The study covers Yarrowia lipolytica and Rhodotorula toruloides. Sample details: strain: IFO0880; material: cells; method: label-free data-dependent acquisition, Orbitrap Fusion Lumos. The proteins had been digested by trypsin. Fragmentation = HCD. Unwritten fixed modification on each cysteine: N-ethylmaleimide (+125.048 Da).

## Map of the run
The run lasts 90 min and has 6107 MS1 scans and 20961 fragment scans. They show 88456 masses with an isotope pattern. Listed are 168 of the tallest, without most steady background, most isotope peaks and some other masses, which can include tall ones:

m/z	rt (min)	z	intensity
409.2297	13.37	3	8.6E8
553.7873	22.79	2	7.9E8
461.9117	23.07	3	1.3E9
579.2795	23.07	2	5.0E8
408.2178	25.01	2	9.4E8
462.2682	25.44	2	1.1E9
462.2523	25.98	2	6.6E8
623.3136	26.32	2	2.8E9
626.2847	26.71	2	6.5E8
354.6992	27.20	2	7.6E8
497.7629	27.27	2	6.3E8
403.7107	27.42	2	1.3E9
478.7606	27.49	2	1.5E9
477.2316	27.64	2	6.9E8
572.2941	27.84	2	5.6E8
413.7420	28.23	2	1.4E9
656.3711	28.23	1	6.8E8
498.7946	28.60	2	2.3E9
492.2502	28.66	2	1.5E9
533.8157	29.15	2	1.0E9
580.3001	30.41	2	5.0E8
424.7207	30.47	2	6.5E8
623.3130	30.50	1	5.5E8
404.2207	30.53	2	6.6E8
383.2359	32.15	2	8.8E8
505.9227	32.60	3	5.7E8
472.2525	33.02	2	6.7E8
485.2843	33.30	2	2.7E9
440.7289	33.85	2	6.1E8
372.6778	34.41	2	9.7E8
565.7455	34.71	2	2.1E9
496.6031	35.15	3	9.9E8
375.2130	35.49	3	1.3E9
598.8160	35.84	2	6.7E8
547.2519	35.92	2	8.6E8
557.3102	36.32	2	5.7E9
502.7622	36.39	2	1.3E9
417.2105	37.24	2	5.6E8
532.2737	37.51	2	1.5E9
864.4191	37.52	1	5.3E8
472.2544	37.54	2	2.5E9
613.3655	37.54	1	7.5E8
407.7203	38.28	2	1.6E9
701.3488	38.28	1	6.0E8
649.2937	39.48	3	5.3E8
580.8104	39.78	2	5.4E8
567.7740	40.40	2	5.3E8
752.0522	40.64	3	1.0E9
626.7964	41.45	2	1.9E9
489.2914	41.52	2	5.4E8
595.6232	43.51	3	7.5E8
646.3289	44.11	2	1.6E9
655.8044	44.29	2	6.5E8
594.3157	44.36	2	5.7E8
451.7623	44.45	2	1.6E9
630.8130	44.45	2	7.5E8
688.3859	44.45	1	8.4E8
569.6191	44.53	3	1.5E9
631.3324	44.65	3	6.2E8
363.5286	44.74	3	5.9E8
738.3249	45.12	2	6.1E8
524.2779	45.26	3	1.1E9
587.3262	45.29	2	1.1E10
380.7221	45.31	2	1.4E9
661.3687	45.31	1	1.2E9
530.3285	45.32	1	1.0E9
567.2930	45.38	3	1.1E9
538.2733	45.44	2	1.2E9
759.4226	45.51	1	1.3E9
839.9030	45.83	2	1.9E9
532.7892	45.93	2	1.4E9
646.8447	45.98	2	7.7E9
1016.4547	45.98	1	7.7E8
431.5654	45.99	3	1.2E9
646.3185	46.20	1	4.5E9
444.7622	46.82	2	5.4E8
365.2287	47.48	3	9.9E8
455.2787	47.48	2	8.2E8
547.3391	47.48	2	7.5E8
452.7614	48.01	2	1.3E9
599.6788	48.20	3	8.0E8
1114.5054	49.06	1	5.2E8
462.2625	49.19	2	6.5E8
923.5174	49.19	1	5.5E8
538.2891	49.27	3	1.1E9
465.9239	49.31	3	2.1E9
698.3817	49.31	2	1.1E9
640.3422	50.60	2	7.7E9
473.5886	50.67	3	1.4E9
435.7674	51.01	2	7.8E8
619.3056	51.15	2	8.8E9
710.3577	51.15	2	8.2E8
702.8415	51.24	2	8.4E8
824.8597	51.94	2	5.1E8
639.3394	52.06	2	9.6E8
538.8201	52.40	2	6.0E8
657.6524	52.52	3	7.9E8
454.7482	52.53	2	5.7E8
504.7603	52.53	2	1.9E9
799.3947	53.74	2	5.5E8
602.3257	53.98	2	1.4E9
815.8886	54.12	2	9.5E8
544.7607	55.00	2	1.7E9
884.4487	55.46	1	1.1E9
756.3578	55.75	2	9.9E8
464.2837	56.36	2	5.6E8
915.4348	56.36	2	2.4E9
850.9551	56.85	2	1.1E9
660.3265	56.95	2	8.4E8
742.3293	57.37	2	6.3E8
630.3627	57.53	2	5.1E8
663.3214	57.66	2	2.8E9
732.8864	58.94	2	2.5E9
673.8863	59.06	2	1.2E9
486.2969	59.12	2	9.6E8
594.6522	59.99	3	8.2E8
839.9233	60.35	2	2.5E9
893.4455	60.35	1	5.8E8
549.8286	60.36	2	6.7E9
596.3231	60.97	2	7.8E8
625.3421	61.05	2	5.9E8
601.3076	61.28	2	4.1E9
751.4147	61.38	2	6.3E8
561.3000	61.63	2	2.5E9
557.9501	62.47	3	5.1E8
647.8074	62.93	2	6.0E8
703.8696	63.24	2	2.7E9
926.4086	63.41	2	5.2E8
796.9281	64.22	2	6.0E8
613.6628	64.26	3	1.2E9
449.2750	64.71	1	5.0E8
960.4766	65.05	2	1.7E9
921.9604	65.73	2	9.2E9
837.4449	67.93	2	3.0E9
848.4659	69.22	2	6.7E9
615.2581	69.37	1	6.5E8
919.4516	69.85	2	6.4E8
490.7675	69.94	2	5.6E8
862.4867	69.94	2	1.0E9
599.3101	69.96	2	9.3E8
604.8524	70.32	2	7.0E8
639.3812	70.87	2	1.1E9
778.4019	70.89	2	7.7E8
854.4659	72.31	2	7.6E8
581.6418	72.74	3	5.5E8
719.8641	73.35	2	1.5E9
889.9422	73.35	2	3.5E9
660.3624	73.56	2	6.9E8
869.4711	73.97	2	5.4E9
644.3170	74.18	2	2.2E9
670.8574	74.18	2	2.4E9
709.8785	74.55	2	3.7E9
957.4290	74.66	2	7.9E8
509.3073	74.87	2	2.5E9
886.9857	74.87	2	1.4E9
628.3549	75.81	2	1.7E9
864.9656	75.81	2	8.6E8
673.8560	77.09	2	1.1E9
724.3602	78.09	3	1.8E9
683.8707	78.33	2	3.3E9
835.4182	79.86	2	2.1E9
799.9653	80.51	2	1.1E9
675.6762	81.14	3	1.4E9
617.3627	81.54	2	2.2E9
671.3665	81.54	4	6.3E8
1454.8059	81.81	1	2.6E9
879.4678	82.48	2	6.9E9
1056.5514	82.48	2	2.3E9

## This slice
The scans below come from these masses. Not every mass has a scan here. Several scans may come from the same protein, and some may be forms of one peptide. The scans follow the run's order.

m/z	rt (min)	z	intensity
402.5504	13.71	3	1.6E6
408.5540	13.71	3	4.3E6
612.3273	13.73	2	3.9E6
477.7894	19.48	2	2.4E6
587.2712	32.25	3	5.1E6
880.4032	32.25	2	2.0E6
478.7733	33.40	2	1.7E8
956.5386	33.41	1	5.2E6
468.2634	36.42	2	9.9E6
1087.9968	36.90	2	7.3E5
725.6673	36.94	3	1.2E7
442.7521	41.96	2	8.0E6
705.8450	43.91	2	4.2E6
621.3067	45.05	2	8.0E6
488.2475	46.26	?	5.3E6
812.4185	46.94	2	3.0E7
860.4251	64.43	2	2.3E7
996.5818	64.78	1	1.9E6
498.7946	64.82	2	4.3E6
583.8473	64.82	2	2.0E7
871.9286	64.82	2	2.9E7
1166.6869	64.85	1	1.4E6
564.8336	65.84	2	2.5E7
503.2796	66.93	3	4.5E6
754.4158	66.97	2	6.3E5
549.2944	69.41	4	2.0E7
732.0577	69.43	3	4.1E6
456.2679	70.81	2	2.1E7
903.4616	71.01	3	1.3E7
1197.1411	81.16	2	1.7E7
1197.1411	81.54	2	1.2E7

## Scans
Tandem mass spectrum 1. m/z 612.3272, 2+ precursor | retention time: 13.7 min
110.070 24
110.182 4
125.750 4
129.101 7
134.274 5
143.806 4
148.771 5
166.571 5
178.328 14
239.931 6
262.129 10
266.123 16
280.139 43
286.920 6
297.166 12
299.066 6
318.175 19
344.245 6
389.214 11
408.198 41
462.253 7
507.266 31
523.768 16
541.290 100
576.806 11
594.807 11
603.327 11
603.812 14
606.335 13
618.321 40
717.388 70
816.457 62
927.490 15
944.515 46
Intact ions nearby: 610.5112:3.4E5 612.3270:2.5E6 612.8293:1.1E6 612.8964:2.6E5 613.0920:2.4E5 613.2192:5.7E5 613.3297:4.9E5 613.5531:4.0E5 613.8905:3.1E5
Candidate peptides:
  AAHQVVGTAAGGGK (confidence 99%)
Source protein: RHTO0S13e01926g1_1 (RHTO0S_13e01926g, A0A061BIH9)
Peaks accounted for:
y12++	541.290
y9	717.388
y10	816.457
y11	944.515
b3	280.139
b4	408.198
y8	618.321
b5	507.266
imm(H)	110.070
y4	318.175
internal HQ	266.123
y11-NH3	927.490
parent-NH3++	603.812
b6	606.335
y13++	576.806
parent-H2O++	603.327
y5	389.214
b3-H2O	262.129
y1-H2O	129.101

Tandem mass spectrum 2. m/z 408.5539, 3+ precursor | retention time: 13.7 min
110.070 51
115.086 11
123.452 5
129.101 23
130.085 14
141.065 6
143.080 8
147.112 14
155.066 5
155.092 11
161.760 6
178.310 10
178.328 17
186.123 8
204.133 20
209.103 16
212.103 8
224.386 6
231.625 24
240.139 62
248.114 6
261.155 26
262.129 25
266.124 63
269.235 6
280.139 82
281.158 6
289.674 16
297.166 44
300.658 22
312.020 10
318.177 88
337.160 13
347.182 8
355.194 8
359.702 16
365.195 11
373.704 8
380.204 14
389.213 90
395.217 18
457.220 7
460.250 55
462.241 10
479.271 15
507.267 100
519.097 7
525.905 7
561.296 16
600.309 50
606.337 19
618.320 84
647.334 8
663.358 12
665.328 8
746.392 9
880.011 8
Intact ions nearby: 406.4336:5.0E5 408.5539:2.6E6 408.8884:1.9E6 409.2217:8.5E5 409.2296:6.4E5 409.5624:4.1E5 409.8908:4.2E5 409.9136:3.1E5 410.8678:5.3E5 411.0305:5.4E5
The same neutral mass as scan 1, in a different charge state and at about the same time. Shared peaks include that scan's b3, b5, b6, y4, y5 and y8.
Candidate peptides:
  AAHQVVGTAAGGGK (confidence 99%)
Source protein: RHTO0S13e01926g1_1 (RHTO0S_13e01926g, A0A061BIH9)
Peaks accounted for:
b5	507.267
y5	389.213
y4	318.177
y8	618.320
b3	280.139
internal HQ	266.124
y6	460.250
imm(H)	110.070
y8-H2O	600.309
y3	261.155
b3-H2O	262.129
y1-H2O	129.101
y8-H2O++	300.658
y2	204.133
b6	606.337
internal AH	209.103
y7	561.296
a5	479.271
y1	147.112
y1-NH3	130.085
internal AHQ	337.160
b7	663.358
a2	115.086
internal HQV	365.195
b8-H2O	746.392
y2-H2O	186.123
b8-H2O++	373.704
b2	143.080

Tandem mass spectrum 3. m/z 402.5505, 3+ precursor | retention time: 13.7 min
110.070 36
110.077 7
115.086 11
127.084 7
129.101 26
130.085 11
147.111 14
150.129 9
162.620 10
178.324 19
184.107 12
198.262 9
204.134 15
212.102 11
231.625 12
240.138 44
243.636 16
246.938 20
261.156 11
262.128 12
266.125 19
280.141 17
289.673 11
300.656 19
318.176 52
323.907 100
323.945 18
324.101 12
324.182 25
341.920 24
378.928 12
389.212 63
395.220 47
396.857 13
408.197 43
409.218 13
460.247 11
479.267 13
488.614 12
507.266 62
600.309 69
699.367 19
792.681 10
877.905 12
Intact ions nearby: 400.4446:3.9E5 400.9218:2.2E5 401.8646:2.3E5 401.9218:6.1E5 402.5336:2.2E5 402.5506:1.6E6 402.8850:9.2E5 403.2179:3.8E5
Relative to scan 1, the neutral mass is about 18.01 Da lighter. The peaks in common include that scan's b3, b4, b5, y4 and y5. Shifted by that mass: scan 1's y8 to 600.309, y9 to 699.367.
Candidate peptides:
  AAHQVVGT[Dehydrated]AAGGGK (confidence 85%)
Source protein: RHTO0S13e01926g1_1 (RHTO0S_13e01926g, A0A061BIH9)
Peaks accounted for:
y8	600.309
y5	389.212
b5	507.266
y4	318.176
b4	408.197
imm(H)	110.070
y1-H2O	129.101
y9	699.367
y8++	300.656
internal HQ	266.125
b3	280.141
y2	204.134
y1	147.111
b9++	409.218
b3-H2O	262.128
y3	261.156
y1-NH3	130.085
a2	115.086
internal GT[Dehydrated]A	212.102
y6	460.247

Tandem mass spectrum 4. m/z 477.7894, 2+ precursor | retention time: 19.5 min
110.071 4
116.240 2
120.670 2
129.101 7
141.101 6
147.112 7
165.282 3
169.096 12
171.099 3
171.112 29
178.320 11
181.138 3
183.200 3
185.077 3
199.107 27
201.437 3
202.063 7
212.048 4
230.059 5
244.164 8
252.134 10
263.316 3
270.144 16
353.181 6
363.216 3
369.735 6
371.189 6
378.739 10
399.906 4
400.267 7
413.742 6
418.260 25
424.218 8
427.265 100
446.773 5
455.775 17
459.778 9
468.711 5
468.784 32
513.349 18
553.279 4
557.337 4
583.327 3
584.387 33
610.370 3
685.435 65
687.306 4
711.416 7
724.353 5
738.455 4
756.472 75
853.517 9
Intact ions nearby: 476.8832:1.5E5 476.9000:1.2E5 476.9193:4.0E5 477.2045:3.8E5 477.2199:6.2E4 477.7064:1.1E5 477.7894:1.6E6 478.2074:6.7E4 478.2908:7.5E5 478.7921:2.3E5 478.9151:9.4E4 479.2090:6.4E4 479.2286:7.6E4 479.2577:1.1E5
Candidate peptides:
  TPATALRPK (confidence 99%)
Source protein: Uncharacterized protein (FGENESH: predicted gene_3.353, A0A0K3CFQ8)
Peaks accounted for:
y8++	427.265
y7	756.472
y6	685.435
y5	584.387
parent-H2O++	468.784
a2	171.112
b2	199.107
y8-H2O++	418.260
y4	513.349
b3	270.144
internal PA	169.096
y7++	378.739
b3-H2O	252.134
y8	853.517
y2	244.164
b5-H2O	424.218
b7	711.416
y1	147.112
y3	400.267
y1-H2O	129.101
internal PA-CO	141.101
b4	371.189
y7-H2O++	369.735
b4-H2O	353.181
y7-H2O	738.455
internal PATALR	610.370

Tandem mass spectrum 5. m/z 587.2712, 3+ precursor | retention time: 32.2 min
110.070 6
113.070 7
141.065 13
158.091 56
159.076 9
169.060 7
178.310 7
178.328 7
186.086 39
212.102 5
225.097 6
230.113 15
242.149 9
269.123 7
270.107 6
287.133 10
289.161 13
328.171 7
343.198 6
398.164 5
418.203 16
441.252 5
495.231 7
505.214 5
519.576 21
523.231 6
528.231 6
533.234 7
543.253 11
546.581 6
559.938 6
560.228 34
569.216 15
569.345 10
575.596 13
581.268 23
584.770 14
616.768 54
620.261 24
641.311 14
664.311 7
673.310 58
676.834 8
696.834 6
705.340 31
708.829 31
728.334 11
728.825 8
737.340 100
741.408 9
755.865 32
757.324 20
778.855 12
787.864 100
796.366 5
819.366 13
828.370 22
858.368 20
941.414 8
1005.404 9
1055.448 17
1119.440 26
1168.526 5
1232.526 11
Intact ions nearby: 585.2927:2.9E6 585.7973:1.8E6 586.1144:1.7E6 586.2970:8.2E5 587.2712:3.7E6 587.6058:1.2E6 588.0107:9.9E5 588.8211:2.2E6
Candidate peptides:
  NATGALLNM[Oxidation]THSDENR (confidence 99%)
Source protein: Vacuolar protein 8 (RHTO0S_33e00584g, A0A061BIJ2)
Peaks accounted for:
y14++	787.864
y13++	737.340
y11++	673.310
a2	158.091
y10++	616.768
b2	186.086
y9++	560.228
y14-CH4SO++	755.865
y12++	708.829
y13-CH4SO++	705.340
y9	1119.440
y5	620.261
parent-H2O+++	581.268
y7	858.368
y6	757.324
y9-CH4SO	1055.448
y3	418.203
internal ATG	230.113
y11-CH4SO++	641.311
y10-CH4SO++	584.770
y2	289.161
internal TG-H2O	141.065
y14-H2O++	778.855
y13-H2O++	728.334
y10	1232.526
b3	287.133
internal GAL	242.149
y8	1005.404
internal TG	159.076
y12-CH4SO++	676.834
y13-NH3++	728.825
y4	533.234
y11-H2O++	664.311
b2-NH3	169.060
b3-H2O	269.123
y9-CH4SO++	528.231
internal HS	225.097
internal TGAL	343.198
imm(H)	110.070
b3-NH3	270.107
internal ATG-H2O	212.102
y10-CH4SO	1168.526
b5-NH3	398.164

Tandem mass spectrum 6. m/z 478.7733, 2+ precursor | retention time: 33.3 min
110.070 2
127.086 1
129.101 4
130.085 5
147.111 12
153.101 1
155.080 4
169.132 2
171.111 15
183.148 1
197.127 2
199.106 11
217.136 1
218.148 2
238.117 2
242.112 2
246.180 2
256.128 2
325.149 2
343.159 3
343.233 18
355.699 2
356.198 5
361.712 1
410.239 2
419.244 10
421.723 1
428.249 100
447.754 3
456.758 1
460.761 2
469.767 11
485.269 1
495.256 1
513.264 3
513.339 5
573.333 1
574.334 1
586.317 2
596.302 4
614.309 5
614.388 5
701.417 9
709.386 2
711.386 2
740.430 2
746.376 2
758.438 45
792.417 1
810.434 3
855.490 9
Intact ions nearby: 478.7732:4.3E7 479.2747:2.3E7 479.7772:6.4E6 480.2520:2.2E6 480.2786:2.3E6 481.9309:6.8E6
Candidate peptides:
  TPGSTGLPVK (confidence 99%)
Source protein: BY PROTMAP: gi|472585966|gb|EMS23508.1| GYF domain containing protein [Rhodosporidium toruloides NP11] gi|647395636|emb|CDR37217.1| RHTO0S02e12134g1_1 [Rhodosporidium toruloides] (FGENESH: predicted gene_5.163, A0A0K3CDT5)
Peaks accounted for:
y9++	428.249
y8	758.438
y3	343.233
a2	171.111
y1	147.111
b2	199.106
parent-H2O++	469.767
y9-H2O++	419.244
y7	701.417
y9	855.490
y6	614.388
y1-NH3	130.085
y5	513.339
b7	614.309
y1-H2O	129.101
b7-H2O	596.302
internal PG	155.080
internal PGSTGL	513.264
b9	810.434
b4	343.159
internal PV-CO	169.132
b3	256.128
y2	246.180
internal PGS	242.112
b3-H2O	238.117
y8-H2O	740.430
a7	586.317
b4-H2O	325.149
internal PV	197.127
internal PG-CO	127.086
b9-H2O	792.417

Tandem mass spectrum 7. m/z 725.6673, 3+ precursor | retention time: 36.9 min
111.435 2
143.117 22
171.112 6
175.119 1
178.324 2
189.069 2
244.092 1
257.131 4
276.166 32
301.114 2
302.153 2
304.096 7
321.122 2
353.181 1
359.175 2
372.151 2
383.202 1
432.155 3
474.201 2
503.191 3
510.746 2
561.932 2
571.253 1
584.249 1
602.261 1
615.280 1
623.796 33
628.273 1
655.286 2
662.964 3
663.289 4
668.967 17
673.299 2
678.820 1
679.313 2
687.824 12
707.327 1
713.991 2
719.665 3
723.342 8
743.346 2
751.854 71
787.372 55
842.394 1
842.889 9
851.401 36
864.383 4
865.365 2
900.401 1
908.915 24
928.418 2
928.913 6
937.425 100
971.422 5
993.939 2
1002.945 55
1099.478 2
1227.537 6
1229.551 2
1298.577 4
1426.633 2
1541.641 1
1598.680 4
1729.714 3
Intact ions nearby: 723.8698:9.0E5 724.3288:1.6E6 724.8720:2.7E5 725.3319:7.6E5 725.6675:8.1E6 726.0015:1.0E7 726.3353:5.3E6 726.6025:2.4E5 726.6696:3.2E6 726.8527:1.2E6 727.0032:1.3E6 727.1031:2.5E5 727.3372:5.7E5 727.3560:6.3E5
Candidate peptides:
  GIMGDQAGAQPERPSTGMDTR (confidence 99%)
Source protein: RHTO0S01e18338g1_1 (RHTO0S_01e18338g, A0A061ALR1)
Peaks accounted for:
y18++	937.425
y14++	751.854
y19++	1002.945
y15++	787.372
y16++	851.401
y11++	623.796
y2	276.166
y17++	908.915
a2	143.117
y19+++	668.967
y12++	687.824
y16-NH3++	842.889
y13++	723.342
internal MGD	304.096
b2	171.112
y18-NH3++	928.913
y8	864.383
internal MGDQ	432.155
parent-H2O+++	719.665
y9++	510.746
y19-H2O++	993.939
b7	673.299
b5	474.201
y11-NH3	1229.551
b3	302.153
internal MG	189.069
internal GDQ	301.114
y12-NH3++	679.313
y18-H2O++	928.418
b7-H2O	655.286
b4	359.175
internal GDQA	372.151
y14-NH3++	743.346
b6	602.261
y12-H2O++	678.820
internal DQ	244.092
y11-NH3++	615.280
y17-NH3++	900.401
y16-H2O++	842.394
y1	175.119
internal PER	383.202
b6-H2O	584.249

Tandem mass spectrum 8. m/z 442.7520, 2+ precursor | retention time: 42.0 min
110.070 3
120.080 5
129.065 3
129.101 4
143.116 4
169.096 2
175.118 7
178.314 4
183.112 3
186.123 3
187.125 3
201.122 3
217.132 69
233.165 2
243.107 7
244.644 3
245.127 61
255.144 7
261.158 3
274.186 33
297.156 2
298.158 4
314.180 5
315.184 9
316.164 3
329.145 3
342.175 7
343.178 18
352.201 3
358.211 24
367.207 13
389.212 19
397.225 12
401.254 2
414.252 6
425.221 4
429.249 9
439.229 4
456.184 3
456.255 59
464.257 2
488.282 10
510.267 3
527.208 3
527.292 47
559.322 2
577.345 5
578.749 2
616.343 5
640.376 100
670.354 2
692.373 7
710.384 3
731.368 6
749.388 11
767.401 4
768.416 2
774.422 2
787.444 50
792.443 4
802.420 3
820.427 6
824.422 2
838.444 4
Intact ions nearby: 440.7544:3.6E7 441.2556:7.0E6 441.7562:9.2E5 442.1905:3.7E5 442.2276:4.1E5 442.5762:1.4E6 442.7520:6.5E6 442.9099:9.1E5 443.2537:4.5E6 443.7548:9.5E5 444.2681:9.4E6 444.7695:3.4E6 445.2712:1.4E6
Candidate peptides:
  PFLAPSPR (confidence 99%)
Source protein: BY PROTMAP: gi|472585966|gb|EMS23508.1| GYF domain containing protein [Rhodosporidium toruloides NP11] gi|647395636|emb|CDR37217.1| RHTO0S02e12134g1_1 [Rhodosporidium toruloides] (FGENESH: predicted gene_5.163, A0A0K3CDT5)
Peaks accounted for:
y6	640.376
a2	217.132
b2	245.127
y4	456.255
y7	787.444
y5	527.292
b3	358.211
b4	429.249
y1	175.118
y2-NH3	255.144
y3-NH3	342.175
b7-H2O	692.373
imm(F)	120.080
y4-NH3	439.229
b7	710.384
y5-NH3	510.267
internal FL	261.158
internal AP	169.096
a4	401.254
internal FL-CO	233.165

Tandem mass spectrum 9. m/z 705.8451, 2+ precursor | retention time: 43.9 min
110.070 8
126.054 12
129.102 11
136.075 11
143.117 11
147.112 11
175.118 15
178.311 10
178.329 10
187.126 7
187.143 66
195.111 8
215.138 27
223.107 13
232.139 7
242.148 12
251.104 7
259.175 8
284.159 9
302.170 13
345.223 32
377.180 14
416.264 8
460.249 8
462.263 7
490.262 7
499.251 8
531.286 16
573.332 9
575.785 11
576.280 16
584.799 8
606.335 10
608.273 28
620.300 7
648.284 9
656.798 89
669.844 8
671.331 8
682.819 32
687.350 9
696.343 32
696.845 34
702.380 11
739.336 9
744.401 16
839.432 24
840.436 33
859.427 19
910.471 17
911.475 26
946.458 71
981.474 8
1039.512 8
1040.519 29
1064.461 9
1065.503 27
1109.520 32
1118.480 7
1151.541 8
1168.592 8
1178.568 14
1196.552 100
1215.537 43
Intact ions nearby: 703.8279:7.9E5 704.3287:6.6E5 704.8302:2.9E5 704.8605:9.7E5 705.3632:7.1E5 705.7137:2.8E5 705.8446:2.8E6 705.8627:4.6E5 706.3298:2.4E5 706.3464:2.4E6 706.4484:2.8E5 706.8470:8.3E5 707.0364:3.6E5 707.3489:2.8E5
Candidate peptides:
  TLSYSDNVDLQR (confidence 99%)
Source protein: Vacuolar protein 8 (RHTO0S_33e00584g, A0A061BIJ2)
Peaks accounted for:
y10	1196.552
y8	946.458
a2	187.143
parent-H2O++	696.845
y9	1109.520
b2	215.138
y7	859.427
y6	744.401
y4	531.286
y1	175.118
b3	302.170
imm(Y)	136.075
b3-H2O	284.159
y3	416.264

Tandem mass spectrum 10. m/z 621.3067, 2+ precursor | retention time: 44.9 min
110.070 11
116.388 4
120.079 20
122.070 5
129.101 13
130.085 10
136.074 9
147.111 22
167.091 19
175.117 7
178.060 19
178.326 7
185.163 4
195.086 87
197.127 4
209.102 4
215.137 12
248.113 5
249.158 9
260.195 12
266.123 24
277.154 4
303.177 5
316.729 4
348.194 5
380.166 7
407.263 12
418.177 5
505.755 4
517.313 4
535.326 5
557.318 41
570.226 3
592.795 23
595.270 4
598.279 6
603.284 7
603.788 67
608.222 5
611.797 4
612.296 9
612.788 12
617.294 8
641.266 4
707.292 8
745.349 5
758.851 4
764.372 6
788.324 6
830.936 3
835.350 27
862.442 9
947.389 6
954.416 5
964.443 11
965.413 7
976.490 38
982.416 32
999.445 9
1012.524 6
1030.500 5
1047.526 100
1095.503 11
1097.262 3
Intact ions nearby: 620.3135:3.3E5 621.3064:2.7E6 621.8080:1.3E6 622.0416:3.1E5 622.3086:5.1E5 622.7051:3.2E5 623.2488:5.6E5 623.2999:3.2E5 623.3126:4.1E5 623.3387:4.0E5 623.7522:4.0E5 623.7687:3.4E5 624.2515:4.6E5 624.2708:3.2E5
Candidate peptides:
  GHANCVQFIK (confidence 99%)
Source protein: histone deacetylase (AAT19DRAFT_13938, A0A2T0AAC2)
Peaks accounted for:
y8	1047.526
b2	195.086
y7	976.490
b8	982.416
b7	835.350
b3	266.123
y9++	592.795
y1	147.111
imm(F)	120.079
a2	167.091
y1-H2O	129.101
parent-NH3++	612.788
y3	407.263
y2	260.195
b9	1095.503
imm(H)	110.070
y1-NH3	130.085
y6	862.442
parent-H2O++	612.296
b6	707.292
b4	380.166
b3-H2O	248.113
b5	608.222
y4	535.326
b7++	418.177
y8-NH3	1030.500
a8	954.416
y4-H2O	517.313
internal HA	209.102

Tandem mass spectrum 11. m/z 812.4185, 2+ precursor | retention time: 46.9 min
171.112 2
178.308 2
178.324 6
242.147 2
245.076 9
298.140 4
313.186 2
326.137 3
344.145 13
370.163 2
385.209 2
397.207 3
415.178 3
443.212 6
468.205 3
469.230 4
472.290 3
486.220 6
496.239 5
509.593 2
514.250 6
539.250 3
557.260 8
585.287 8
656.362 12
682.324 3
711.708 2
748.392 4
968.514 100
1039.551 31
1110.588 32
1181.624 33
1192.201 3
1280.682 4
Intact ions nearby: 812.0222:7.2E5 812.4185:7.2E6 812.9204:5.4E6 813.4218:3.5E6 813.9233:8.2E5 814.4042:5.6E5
Candidate peptides:
  EDVVAAAPTNPSPSLR (confidence 99%)
Source protein: BY PROTMAP: gi|472585966|gb|EMS23508.1| GYF domain containing protein [Rhodosporidium toruloides NP11] gi|647395636|emb|CDR37217.1| RHTO0S02e12134g1_1 [Rhodosporidium toruloides] (FGENESH: predicted gene_5.163, A0A0K3CDT5)
Peaks accounted for:
y9	968.514
y12	1181.624
y11	1110.588
y10	1039.551
b3	344.145
b2	245.076
b6	585.287
b4	443.212
b5	514.250
b5-H2O	496.239
y13	1280.682
y4	472.290
b3-H2O	326.137
internal DVVA	385.209
internal VAAA	313.186
internal VA	171.112
internal VAA	242.147

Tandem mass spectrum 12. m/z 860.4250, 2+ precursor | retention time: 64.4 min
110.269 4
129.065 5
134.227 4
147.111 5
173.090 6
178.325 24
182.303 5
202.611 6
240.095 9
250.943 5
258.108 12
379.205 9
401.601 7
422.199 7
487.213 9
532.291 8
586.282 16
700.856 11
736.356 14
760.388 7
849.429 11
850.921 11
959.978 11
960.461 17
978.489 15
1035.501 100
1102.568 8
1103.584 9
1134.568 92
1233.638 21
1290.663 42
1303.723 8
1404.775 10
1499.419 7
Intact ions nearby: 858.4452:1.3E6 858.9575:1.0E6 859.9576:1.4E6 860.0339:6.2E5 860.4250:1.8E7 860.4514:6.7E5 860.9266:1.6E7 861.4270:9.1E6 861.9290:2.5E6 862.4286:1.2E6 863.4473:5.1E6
Candidate peptides:
  ATEQGVVGEIDIETMK (confidence 99%)
Source protein: DNA replication licensing factor MCM5 (AAT19DRAFT_9972, A0A2T0A1G8)
Peaks accounted for:
y9	1035.501
y10	1134.568
y12	1290.663
y11	1233.638
y8-H2O	960.461
b6	586.282
y8	978.489
y6	736.356
internal EQ	258.108
y7	849.429
y13-H2O++	700.856
y3	379.205
b5	487.213
internal EQ-H2O	240.095
b2	173.090
y1	147.111

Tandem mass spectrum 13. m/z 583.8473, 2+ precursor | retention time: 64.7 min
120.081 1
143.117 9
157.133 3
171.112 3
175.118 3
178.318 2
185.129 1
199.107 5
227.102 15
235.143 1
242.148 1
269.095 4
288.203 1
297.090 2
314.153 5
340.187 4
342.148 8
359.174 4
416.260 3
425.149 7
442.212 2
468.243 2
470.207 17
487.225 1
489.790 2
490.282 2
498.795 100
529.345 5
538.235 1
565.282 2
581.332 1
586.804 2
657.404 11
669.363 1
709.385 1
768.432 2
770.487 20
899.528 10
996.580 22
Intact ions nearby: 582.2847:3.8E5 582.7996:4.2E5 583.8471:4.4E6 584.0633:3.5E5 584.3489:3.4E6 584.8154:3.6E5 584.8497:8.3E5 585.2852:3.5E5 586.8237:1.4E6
Candidate peptides:
  AVPEIQLQLR (confidence 99%)
Source protein: DNA replication licensing factor MCM5 (AAT19DRAFT_9972, A0A2T0A1G8)
Peaks accounted for:
y8++	498.795
y8	996.580
y6	770.487
internal PE	227.102
y5	657.404
y7	899.528
a2	143.117
internal PE-CO	199.107
y4	529.345
internal PEI	340.187
y3	416.260
b2	171.112
y1	175.118
internal PEIQ	468.243
y8-H2O++	489.790
y8-NH3++	490.282
y2	288.203
internal IQ	242.148
internal PEIQL	581.332
internal PEIQLQ	709.385

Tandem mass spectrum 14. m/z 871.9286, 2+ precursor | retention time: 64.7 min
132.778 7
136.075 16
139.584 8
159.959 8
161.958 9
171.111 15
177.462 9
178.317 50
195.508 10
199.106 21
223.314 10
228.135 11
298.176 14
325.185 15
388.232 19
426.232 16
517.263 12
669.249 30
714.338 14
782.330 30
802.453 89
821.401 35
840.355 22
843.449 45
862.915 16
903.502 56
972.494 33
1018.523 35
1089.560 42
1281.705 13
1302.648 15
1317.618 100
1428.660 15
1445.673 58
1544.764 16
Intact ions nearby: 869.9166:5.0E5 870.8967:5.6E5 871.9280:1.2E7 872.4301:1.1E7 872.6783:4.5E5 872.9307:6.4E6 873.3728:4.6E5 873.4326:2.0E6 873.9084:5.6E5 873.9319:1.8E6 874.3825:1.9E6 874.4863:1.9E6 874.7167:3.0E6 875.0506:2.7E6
Candidate peptides:
  TPVQCADTPGFIVNR (confidence 99%)
Source protein: 3-hydroxyacyl-CoA dehydrogenase (RHTO0S_22e02080g, A0A061BGD8)
Peaks accounted for:
y11	1317.618
y7	802.453
y12	1445.673
y8	903.502
y10	1089.560
y9	1018.523
y14++	821.401
b7	840.355
b2	199.106
y3	388.232
b4	426.232
parent-H2O++	862.915
y13	1544.764
y12-NH3	1428.660
a2	171.111
internal PVQ	325.185
y12-H2O++	714.338
b3	298.176
internal VQ	228.135

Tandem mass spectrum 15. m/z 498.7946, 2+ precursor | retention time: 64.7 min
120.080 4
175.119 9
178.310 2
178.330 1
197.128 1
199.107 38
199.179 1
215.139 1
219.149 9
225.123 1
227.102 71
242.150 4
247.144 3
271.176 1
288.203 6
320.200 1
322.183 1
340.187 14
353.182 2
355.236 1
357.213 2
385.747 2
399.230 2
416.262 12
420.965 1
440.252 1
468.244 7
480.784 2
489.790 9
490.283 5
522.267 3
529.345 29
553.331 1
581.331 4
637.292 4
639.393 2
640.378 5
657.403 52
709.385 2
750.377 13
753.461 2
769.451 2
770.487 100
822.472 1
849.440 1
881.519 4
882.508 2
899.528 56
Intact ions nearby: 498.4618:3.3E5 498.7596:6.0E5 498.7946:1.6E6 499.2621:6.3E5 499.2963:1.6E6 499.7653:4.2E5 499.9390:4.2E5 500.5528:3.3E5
Relative to scan 13, the neutral mass is about 170.11 Da lighter. The two peak together, so the shorter may have broken off the longer in the ion source. Recurring here: scan 13's y1, y2, y3, y4, y5, y6 and y7.
Candidate peptides:
  PEIQLQLR (confidence 99%)
Source protein: DNA replication licensing factor MCM5 (AAT19DRAFT_9972, A0A2T0A1G8)
Peaks accounted for:
y6	770.487
b2	227.102
y7	899.528
y5	657.403
a2	199.107
y4	529.345
b3	340.187
y3	416.262
y1	175.119
parent-H2O++	489.790
b4	468.244
y2	288.203
parent-NH3++	490.283
y5-NH3	640.378
y7-H2O	881.519
internal IQ	242.150
b5	581.331
y6-NH3	753.461
y7-NH3	882.508
y6++	385.747
b6	709.385
a5	553.331
y2-NH3	271.176
b7	822.472
a4	440.252
internal IQL	355.236

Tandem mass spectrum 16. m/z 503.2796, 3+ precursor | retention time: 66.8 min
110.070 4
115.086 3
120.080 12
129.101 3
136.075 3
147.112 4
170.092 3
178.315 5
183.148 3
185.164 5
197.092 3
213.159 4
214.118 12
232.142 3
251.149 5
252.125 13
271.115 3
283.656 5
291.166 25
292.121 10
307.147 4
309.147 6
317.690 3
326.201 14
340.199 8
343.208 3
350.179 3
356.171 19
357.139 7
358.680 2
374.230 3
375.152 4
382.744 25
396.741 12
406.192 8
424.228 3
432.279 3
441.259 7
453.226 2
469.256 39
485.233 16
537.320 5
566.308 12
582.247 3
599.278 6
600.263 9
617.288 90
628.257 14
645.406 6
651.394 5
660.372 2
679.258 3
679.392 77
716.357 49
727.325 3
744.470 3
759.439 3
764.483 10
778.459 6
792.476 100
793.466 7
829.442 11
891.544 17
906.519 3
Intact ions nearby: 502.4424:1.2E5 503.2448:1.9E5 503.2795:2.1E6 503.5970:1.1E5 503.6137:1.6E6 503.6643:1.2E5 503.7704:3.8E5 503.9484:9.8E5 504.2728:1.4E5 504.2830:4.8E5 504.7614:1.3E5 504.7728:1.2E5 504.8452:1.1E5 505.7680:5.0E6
Candidate peptides:
  FAHLPLLVNPDGSK (confidence 99%)
Source protein: Glutamate--tRNA ligase, mitochondrial (FGENESH: predicted gene_6.78, A0A0K3CFM2)
Peaks accounted for:
b7	792.476
y6	617.288
b6	679.392
y7	716.357
b4	469.256
y3	291.166
b3	356.171
b8	891.544
y5-H2O	485.233
y5++	252.125
imm(F)	120.080
internal VN	214.118
b7++	396.741
b5	566.308
y8	829.442
a7	764.483
y6-NH3	600.263
y4	406.192
b6++	340.199
a4	441.259
internal PDGS	357.139
y6++	309.147
y6-H2O	599.278
internal LV-CO	185.164
b5++	283.656
a6	651.394
internal HL	251.149
imm(H)	110.070
internal LV	213.159
y1	147.112
y1-H2O	129.101
y7++	358.680

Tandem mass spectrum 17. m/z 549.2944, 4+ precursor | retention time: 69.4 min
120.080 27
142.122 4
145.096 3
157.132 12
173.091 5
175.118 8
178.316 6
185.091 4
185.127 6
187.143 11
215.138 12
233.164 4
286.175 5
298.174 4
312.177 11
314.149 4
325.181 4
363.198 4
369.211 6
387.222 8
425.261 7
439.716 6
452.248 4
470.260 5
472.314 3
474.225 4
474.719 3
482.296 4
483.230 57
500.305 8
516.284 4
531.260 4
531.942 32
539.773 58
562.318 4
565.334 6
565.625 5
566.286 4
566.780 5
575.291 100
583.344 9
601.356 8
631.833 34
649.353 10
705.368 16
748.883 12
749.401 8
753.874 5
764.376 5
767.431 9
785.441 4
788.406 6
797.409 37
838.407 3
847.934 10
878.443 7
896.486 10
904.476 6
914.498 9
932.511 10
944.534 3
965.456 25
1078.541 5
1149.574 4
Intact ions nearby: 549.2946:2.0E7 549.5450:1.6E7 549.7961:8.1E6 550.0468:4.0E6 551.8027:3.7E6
Candidate peptides:
  LTTALTPSFLAISNDSHLHR (confidence 99%)
Source protein: BolA-like protein-domain containing protein (FGENESH: predicted gene_7.526, A0A0K3CII8)
Peaks accounted for:
y10++	575.291
y9++	539.773
y8++	483.230
y14++	797.409
y11++	631.833
y14+++	531.942
imm(F)	120.080
y8	965.456
y12++	705.368
b2	215.138
y13++	748.883
internal AL-CO	157.132
y2	312.177
a2	187.143
y15++	847.934
b9	932.511
y5	649.353
b9-H2O	914.498
b8-H2O	767.431
b6-H2O	583.344
y1	175.118
b5	500.305
b4	387.222
b6	601.356
y3	425.261
y7++	439.716
y14-H2O++	788.406
y16++	904.476
internal AL	185.127
b4-H2O	369.211
y9	1078.541
internal TAL	286.175
y6	764.376
y10-NH3++	566.780
y15+++	565.625
internal TA	173.091
internal PS	185.091
b8	785.441
b3-H2O	298.174
y10	1149.574
y4	562.318
b5-H2O	482.296
y9-NH3++	531.260
y10-H2O++	566.286
y5++	325.181
y8-H2O++	474.225
internal PSFLA	516.284
internal TA-CO	145.096
y8-NH3++	474.719
a5	472.314

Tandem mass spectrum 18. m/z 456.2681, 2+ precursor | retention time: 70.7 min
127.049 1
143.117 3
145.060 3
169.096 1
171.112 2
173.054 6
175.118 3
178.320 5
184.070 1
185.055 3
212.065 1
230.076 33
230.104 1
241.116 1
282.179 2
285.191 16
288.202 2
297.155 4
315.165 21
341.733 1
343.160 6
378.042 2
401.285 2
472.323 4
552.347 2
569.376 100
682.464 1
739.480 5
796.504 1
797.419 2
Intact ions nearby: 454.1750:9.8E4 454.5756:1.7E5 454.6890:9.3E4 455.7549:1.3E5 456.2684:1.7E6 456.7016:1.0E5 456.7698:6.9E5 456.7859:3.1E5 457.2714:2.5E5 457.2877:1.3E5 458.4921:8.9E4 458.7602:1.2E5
Candidate peptides:
  N[Deamidated]GGLPALLR (confidence 99%)
Source protein: Vacuolar protein 8 (RHTO0S_33e00584g, A0A061BIJ2)
Peaks accounted for:
y5	569.376
b3	230.076
a4	315.165
y5++	285.191
b2	173.054
b4	343.160
y7	739.480
y4	472.323
y1	175.118
internal GL-CO	143.117
a2	145.060
y3	401.285
internal LPA	282.179
y5-NH3	552.347
y2	288.202
internal GL	171.112
y6++	341.733
b3-H2O	212.065
y6	682.464
internal PA	169.096
y8	796.504

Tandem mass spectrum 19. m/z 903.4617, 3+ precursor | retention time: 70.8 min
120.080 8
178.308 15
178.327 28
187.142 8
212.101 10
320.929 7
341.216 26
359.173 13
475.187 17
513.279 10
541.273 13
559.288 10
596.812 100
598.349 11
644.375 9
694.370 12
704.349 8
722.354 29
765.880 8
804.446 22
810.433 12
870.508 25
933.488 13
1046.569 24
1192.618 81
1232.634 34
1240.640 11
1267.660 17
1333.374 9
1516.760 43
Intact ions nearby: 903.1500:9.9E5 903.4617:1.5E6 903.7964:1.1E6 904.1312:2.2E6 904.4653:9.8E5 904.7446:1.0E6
Candidate peptides:
  VRDLVSSLPDSAFEPPSTPDAPSPVK (confidence 60%)
Source protein: Glutamate--tRNA ligase, mitochondrial (FGENESH: predicted gene_6.78, A0A0K3CFM2), if the peptide is right
Peaks accounted for:
y12++	596.812
y12	1192.618
b14	1516.760
b8	870.508
y8	810.433
b13++	694.370
y6	598.349
b12	1240.640
b2-NH3++	120.080

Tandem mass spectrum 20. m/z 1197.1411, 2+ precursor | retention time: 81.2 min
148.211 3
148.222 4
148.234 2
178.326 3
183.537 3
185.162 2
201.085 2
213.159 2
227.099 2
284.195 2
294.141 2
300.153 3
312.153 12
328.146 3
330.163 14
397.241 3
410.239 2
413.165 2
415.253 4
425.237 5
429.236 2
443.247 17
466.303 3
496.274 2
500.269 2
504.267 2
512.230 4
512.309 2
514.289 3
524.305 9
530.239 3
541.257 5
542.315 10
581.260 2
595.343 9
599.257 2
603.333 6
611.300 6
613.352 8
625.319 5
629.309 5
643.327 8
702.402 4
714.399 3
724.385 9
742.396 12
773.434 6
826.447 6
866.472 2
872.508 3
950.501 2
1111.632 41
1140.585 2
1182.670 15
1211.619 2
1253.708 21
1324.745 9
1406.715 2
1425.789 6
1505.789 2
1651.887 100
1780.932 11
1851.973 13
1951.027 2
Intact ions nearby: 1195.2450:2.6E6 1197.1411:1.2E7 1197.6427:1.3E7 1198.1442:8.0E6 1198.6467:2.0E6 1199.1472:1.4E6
Candidate peptides:
  ETVIVAEPETAAAPAAVAVVEEVK (confidence 99%)
Source protein: BY PROTMAP: gi|472585966|gb|EMS23508.1| GYF domain containing protein [Rhodosporidium toruloides NP11] gi|647395636|emb|CDR37217.1| RHTO0S02e12134g1_1 [Rhodosporidium toruloides] (FGENESH: predicted gene_5.163, A0A0K3CDT5)
Peaks accounted for:
y17	1651.887
y11	1111.632
y13	1253.708
b4	443.247
y12	1182.670
b3	330.163
y19	1851.973
b7	742.396
b3-H2O	312.153
y18	1780.932
b5	542.315
b7-H2O	724.385
b6-H2O	595.343
y14	1324.745
b5-H2O	524.305
b6	613.352
y17++	826.447
y15	1425.789
y5	603.333
y7	773.434
b4-H2O	425.237
internal PETAAA	541.257
a4	415.253
y6	702.402
y8	872.508
a7	714.399
internal VAE	300.153
y20	1951.027
internal AE	201.085
y4	504.267
b11	1140.585
internal IVA	284.195
internal VI	213.159
internal PAAVA	410.239
b12	1211.619

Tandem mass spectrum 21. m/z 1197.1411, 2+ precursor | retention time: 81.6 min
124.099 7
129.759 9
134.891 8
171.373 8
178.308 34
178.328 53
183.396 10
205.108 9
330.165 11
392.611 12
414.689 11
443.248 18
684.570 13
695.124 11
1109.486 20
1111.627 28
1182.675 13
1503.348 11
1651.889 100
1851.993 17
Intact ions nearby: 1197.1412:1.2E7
Same precursor as scan 20 and at about the same time. The peaks in common include scan 20's b3, b4, y11, y12, y17 and y19.
Candidate peptides:
  ETVIVAEPETAAAPAAVAVVEEVK (confidence 90%)
Source protein: BY PROTMAP: gi|472585966|gb|EMS23508.1| GYF domain containing protein [Rhodosporidium toruloides NP11] gi|647395636|emb|CDR37217.1| RHTO0S02e12134g1_1 [Rhodosporidium toruloides] (FGENESH: predicted gene_5.163, A0A0K3CDT5)
Peaks accounted for:
y17	1651.889
y11	1111.627
b4	443.248
y19	1851.993
y12	1182.675
b3	330.165

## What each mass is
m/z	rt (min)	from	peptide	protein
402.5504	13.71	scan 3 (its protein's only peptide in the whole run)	AAHQVVGT[Dehydrated]AAGGGK	RHTO0S13e01926g1_1 (A0A061BIH9) (rests on one peptide)
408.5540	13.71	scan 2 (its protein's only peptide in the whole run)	AAHQVVGTAAGGGK	RHTO0S13e01926g1_1 (A0A061BIH9) (rests on one peptide)
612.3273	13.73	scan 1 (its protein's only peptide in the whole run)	AAHQVVGTAAGGGK	RHTO0S13e01926g1_1 (A0A061BIH9) (rests on one peptide)
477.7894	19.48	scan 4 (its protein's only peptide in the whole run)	TPATALRPK	Uncharacterized protein (A0A0K3CFQ8) (rests on one peptide)
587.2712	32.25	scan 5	NATGALLNM[Oxidation]THSDENR	Vacuolar protein 8 (A0A061BIJ2)
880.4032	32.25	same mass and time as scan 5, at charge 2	NATGALLNM[Oxidation]THSDENR	Vacuolar protein 8 (A0A061BIJ2)
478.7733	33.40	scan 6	TPGSTGLPVK	BY PROTMAP: gi|472585966|gb|EMS23508.1| GYF domain containing protein [Rhodosporidium toruloides NP11] gi|647395636|emb|CDR37217.1| RHTO0S02e12134g1_1 [Rhodosporidium toruloides] (A0A0K3CDT5)
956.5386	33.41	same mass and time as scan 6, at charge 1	TPGSTGLPVK	BY PROTMAP: gi|472585966|gb|EMS23508.1| GYF domain containing protein [Rhodosporidium toruloides NP11] gi|647395636|emb|CDR37217.1| RHTO0S02e12134g1_1 [Rhodosporidium toruloides] (A0A0K3CDT5)
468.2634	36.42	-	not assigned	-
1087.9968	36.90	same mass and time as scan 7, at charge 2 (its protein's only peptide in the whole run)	GIMGDQAGAQPERPSTGMDTR	RHTO0S01e18338g1_1 (A0A061ALR1) (rests on one peptide)
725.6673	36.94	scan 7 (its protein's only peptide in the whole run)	GIMGDQAGAQPERPSTGMDTR	RHTO0S01e18338g1_1 (A0A061ALR1) (rests on one peptide)
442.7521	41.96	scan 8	PFLAPSPR	BY PROTMAP: gi|472585966|gb|EMS23508.1| GYF domain containing protein [Rhodosporidium toruloides NP11] gi|647395636|emb|CDR37217.1| RHTO0S02e12134g1_1 [Rhodosporidium toruloides] (A0A0K3CDT5)
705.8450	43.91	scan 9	TLSYSDNVDLQR	Vacuolar protein 8 (A0A061BIJ2)
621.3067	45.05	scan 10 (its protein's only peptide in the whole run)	GHANCVQFIK	histone deacetylase (A0A2T0AAC2) (rests on one peptide)
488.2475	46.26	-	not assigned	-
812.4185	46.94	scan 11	EDVVAAAPTNPSPSLR	BY PROTMAP: gi|472585966|gb|EMS23508.1| GYF domain containing protein [Rhodosporidium toruloides NP11] gi|647395636|emb|CDR37217.1| RHTO0S02e12134g1_1 [Rhodosporidium toruloides] (A0A0K3CDT5)
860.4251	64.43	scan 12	ATEQGVVGEIDIETMK	DNA replication licensing factor MCM5 (A0A2T0A1G8)
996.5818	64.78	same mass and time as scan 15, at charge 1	PEIQLQLR	DNA replication licensing factor MCM5 (A0A2T0A1G8)
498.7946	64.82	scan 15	PEIQLQLR	DNA replication licensing factor MCM5 (A0A2T0A1G8)
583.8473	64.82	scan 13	AVPEIQLQLR	DNA replication licensing factor MCM5 (A0A2T0A1G8)
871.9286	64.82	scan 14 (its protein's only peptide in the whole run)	TPVQCADTPGFIVNR	3-hydroxyacyl-CoA dehydrogenase (A0A061BGD8) (rests on one peptide)
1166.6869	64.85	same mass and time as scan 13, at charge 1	AVPEIQLQLR	DNA replication licensing factor MCM5 (A0A2T0A1G8)
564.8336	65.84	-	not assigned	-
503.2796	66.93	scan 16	FAHLPLLVNPDGSK	Glutamate--tRNA ligase, mitochondrial (A0A0K3CFM2)
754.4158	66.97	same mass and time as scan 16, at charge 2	FAHLPLLVNPDGSK	Glutamate--tRNA ligase, mitochondrial (A0A0K3CFM2)
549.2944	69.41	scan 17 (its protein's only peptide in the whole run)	LTTALTPSFLAISNDSHLHR	BolA-like protein-domain containing protein (A0A0K3CII8) (rests on one peptide)
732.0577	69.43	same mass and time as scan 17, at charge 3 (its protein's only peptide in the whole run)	LTTALTPSFLAISNDSHLHR	BolA-like protein-domain containing protein (A0A0K3CII8) (rests on one peptide)
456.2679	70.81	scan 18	N[Deamidated]GGLPALLR	Vacuolar protein 8 (A0A061BIJ2)
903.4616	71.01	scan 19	VRDLVSSLPDSAFEPPSTPDAPSPVK (uncertain)	Glutamate--tRNA ligase, mitochondrial (A0A0K3CFM2), if the peptide is right
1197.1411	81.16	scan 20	ETVIVAEPETAAAPAAVAVVEEVK	BY PROTMAP: gi|472585966|gb|EMS23508.1| GYF domain containing protein [Rhodosporidium toruloides NP11] gi|647395636|emb|CDR37217.1| RHTO0S02e12134g1_1 [Rhodosporidium toruloides] (A0A0K3CDT5)
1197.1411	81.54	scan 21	ETVIVAEPETAAAPAAVAVVEEVK	BY PROTMAP: gi|472585966|gb|EMS23508.1| GYF domain containing protein [Rhodosporidium toruloides NP11] gi|647395636|emb|CDR37217.1| RHTO0S02e12134g1_1 [Rhodosporidium toruloides] (A0A0K3CDT5)

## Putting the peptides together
- Scans 5, 9 and 18: 3 peptides of Vacuolar protein 8 (RHTO0S_33e00584g, A0A061BIJ2). These scans cover residues 55-66, 187-202 and 292-300 of its 560 residues.
- Scans 6, 8, 11, 20 and 21: 4 peptides of BY PROTMAP: gi|472585966|gb|EMS23508.1| GYF domain containing protein [Rhodosporidium toruloides NP11] gi|647395636|emb|CDR37217.1| RHTO0S02e12134g1_1 [Rhodosporidium toruloides] (FGENESH: predicted gene_5.163, A0A0K3CDT5). These scans cover residues 483-490, 761-784, 847-862 and 1042-1051 of its 1217 residues.
- Scans 12, 13 and 15: 3 peptides of DNA replication licensing factor MCM5 (AAT19DRAFT_9972, A0A2T0A1G8). These scans cover residues 130-139 and 552-567 of its 742 residues.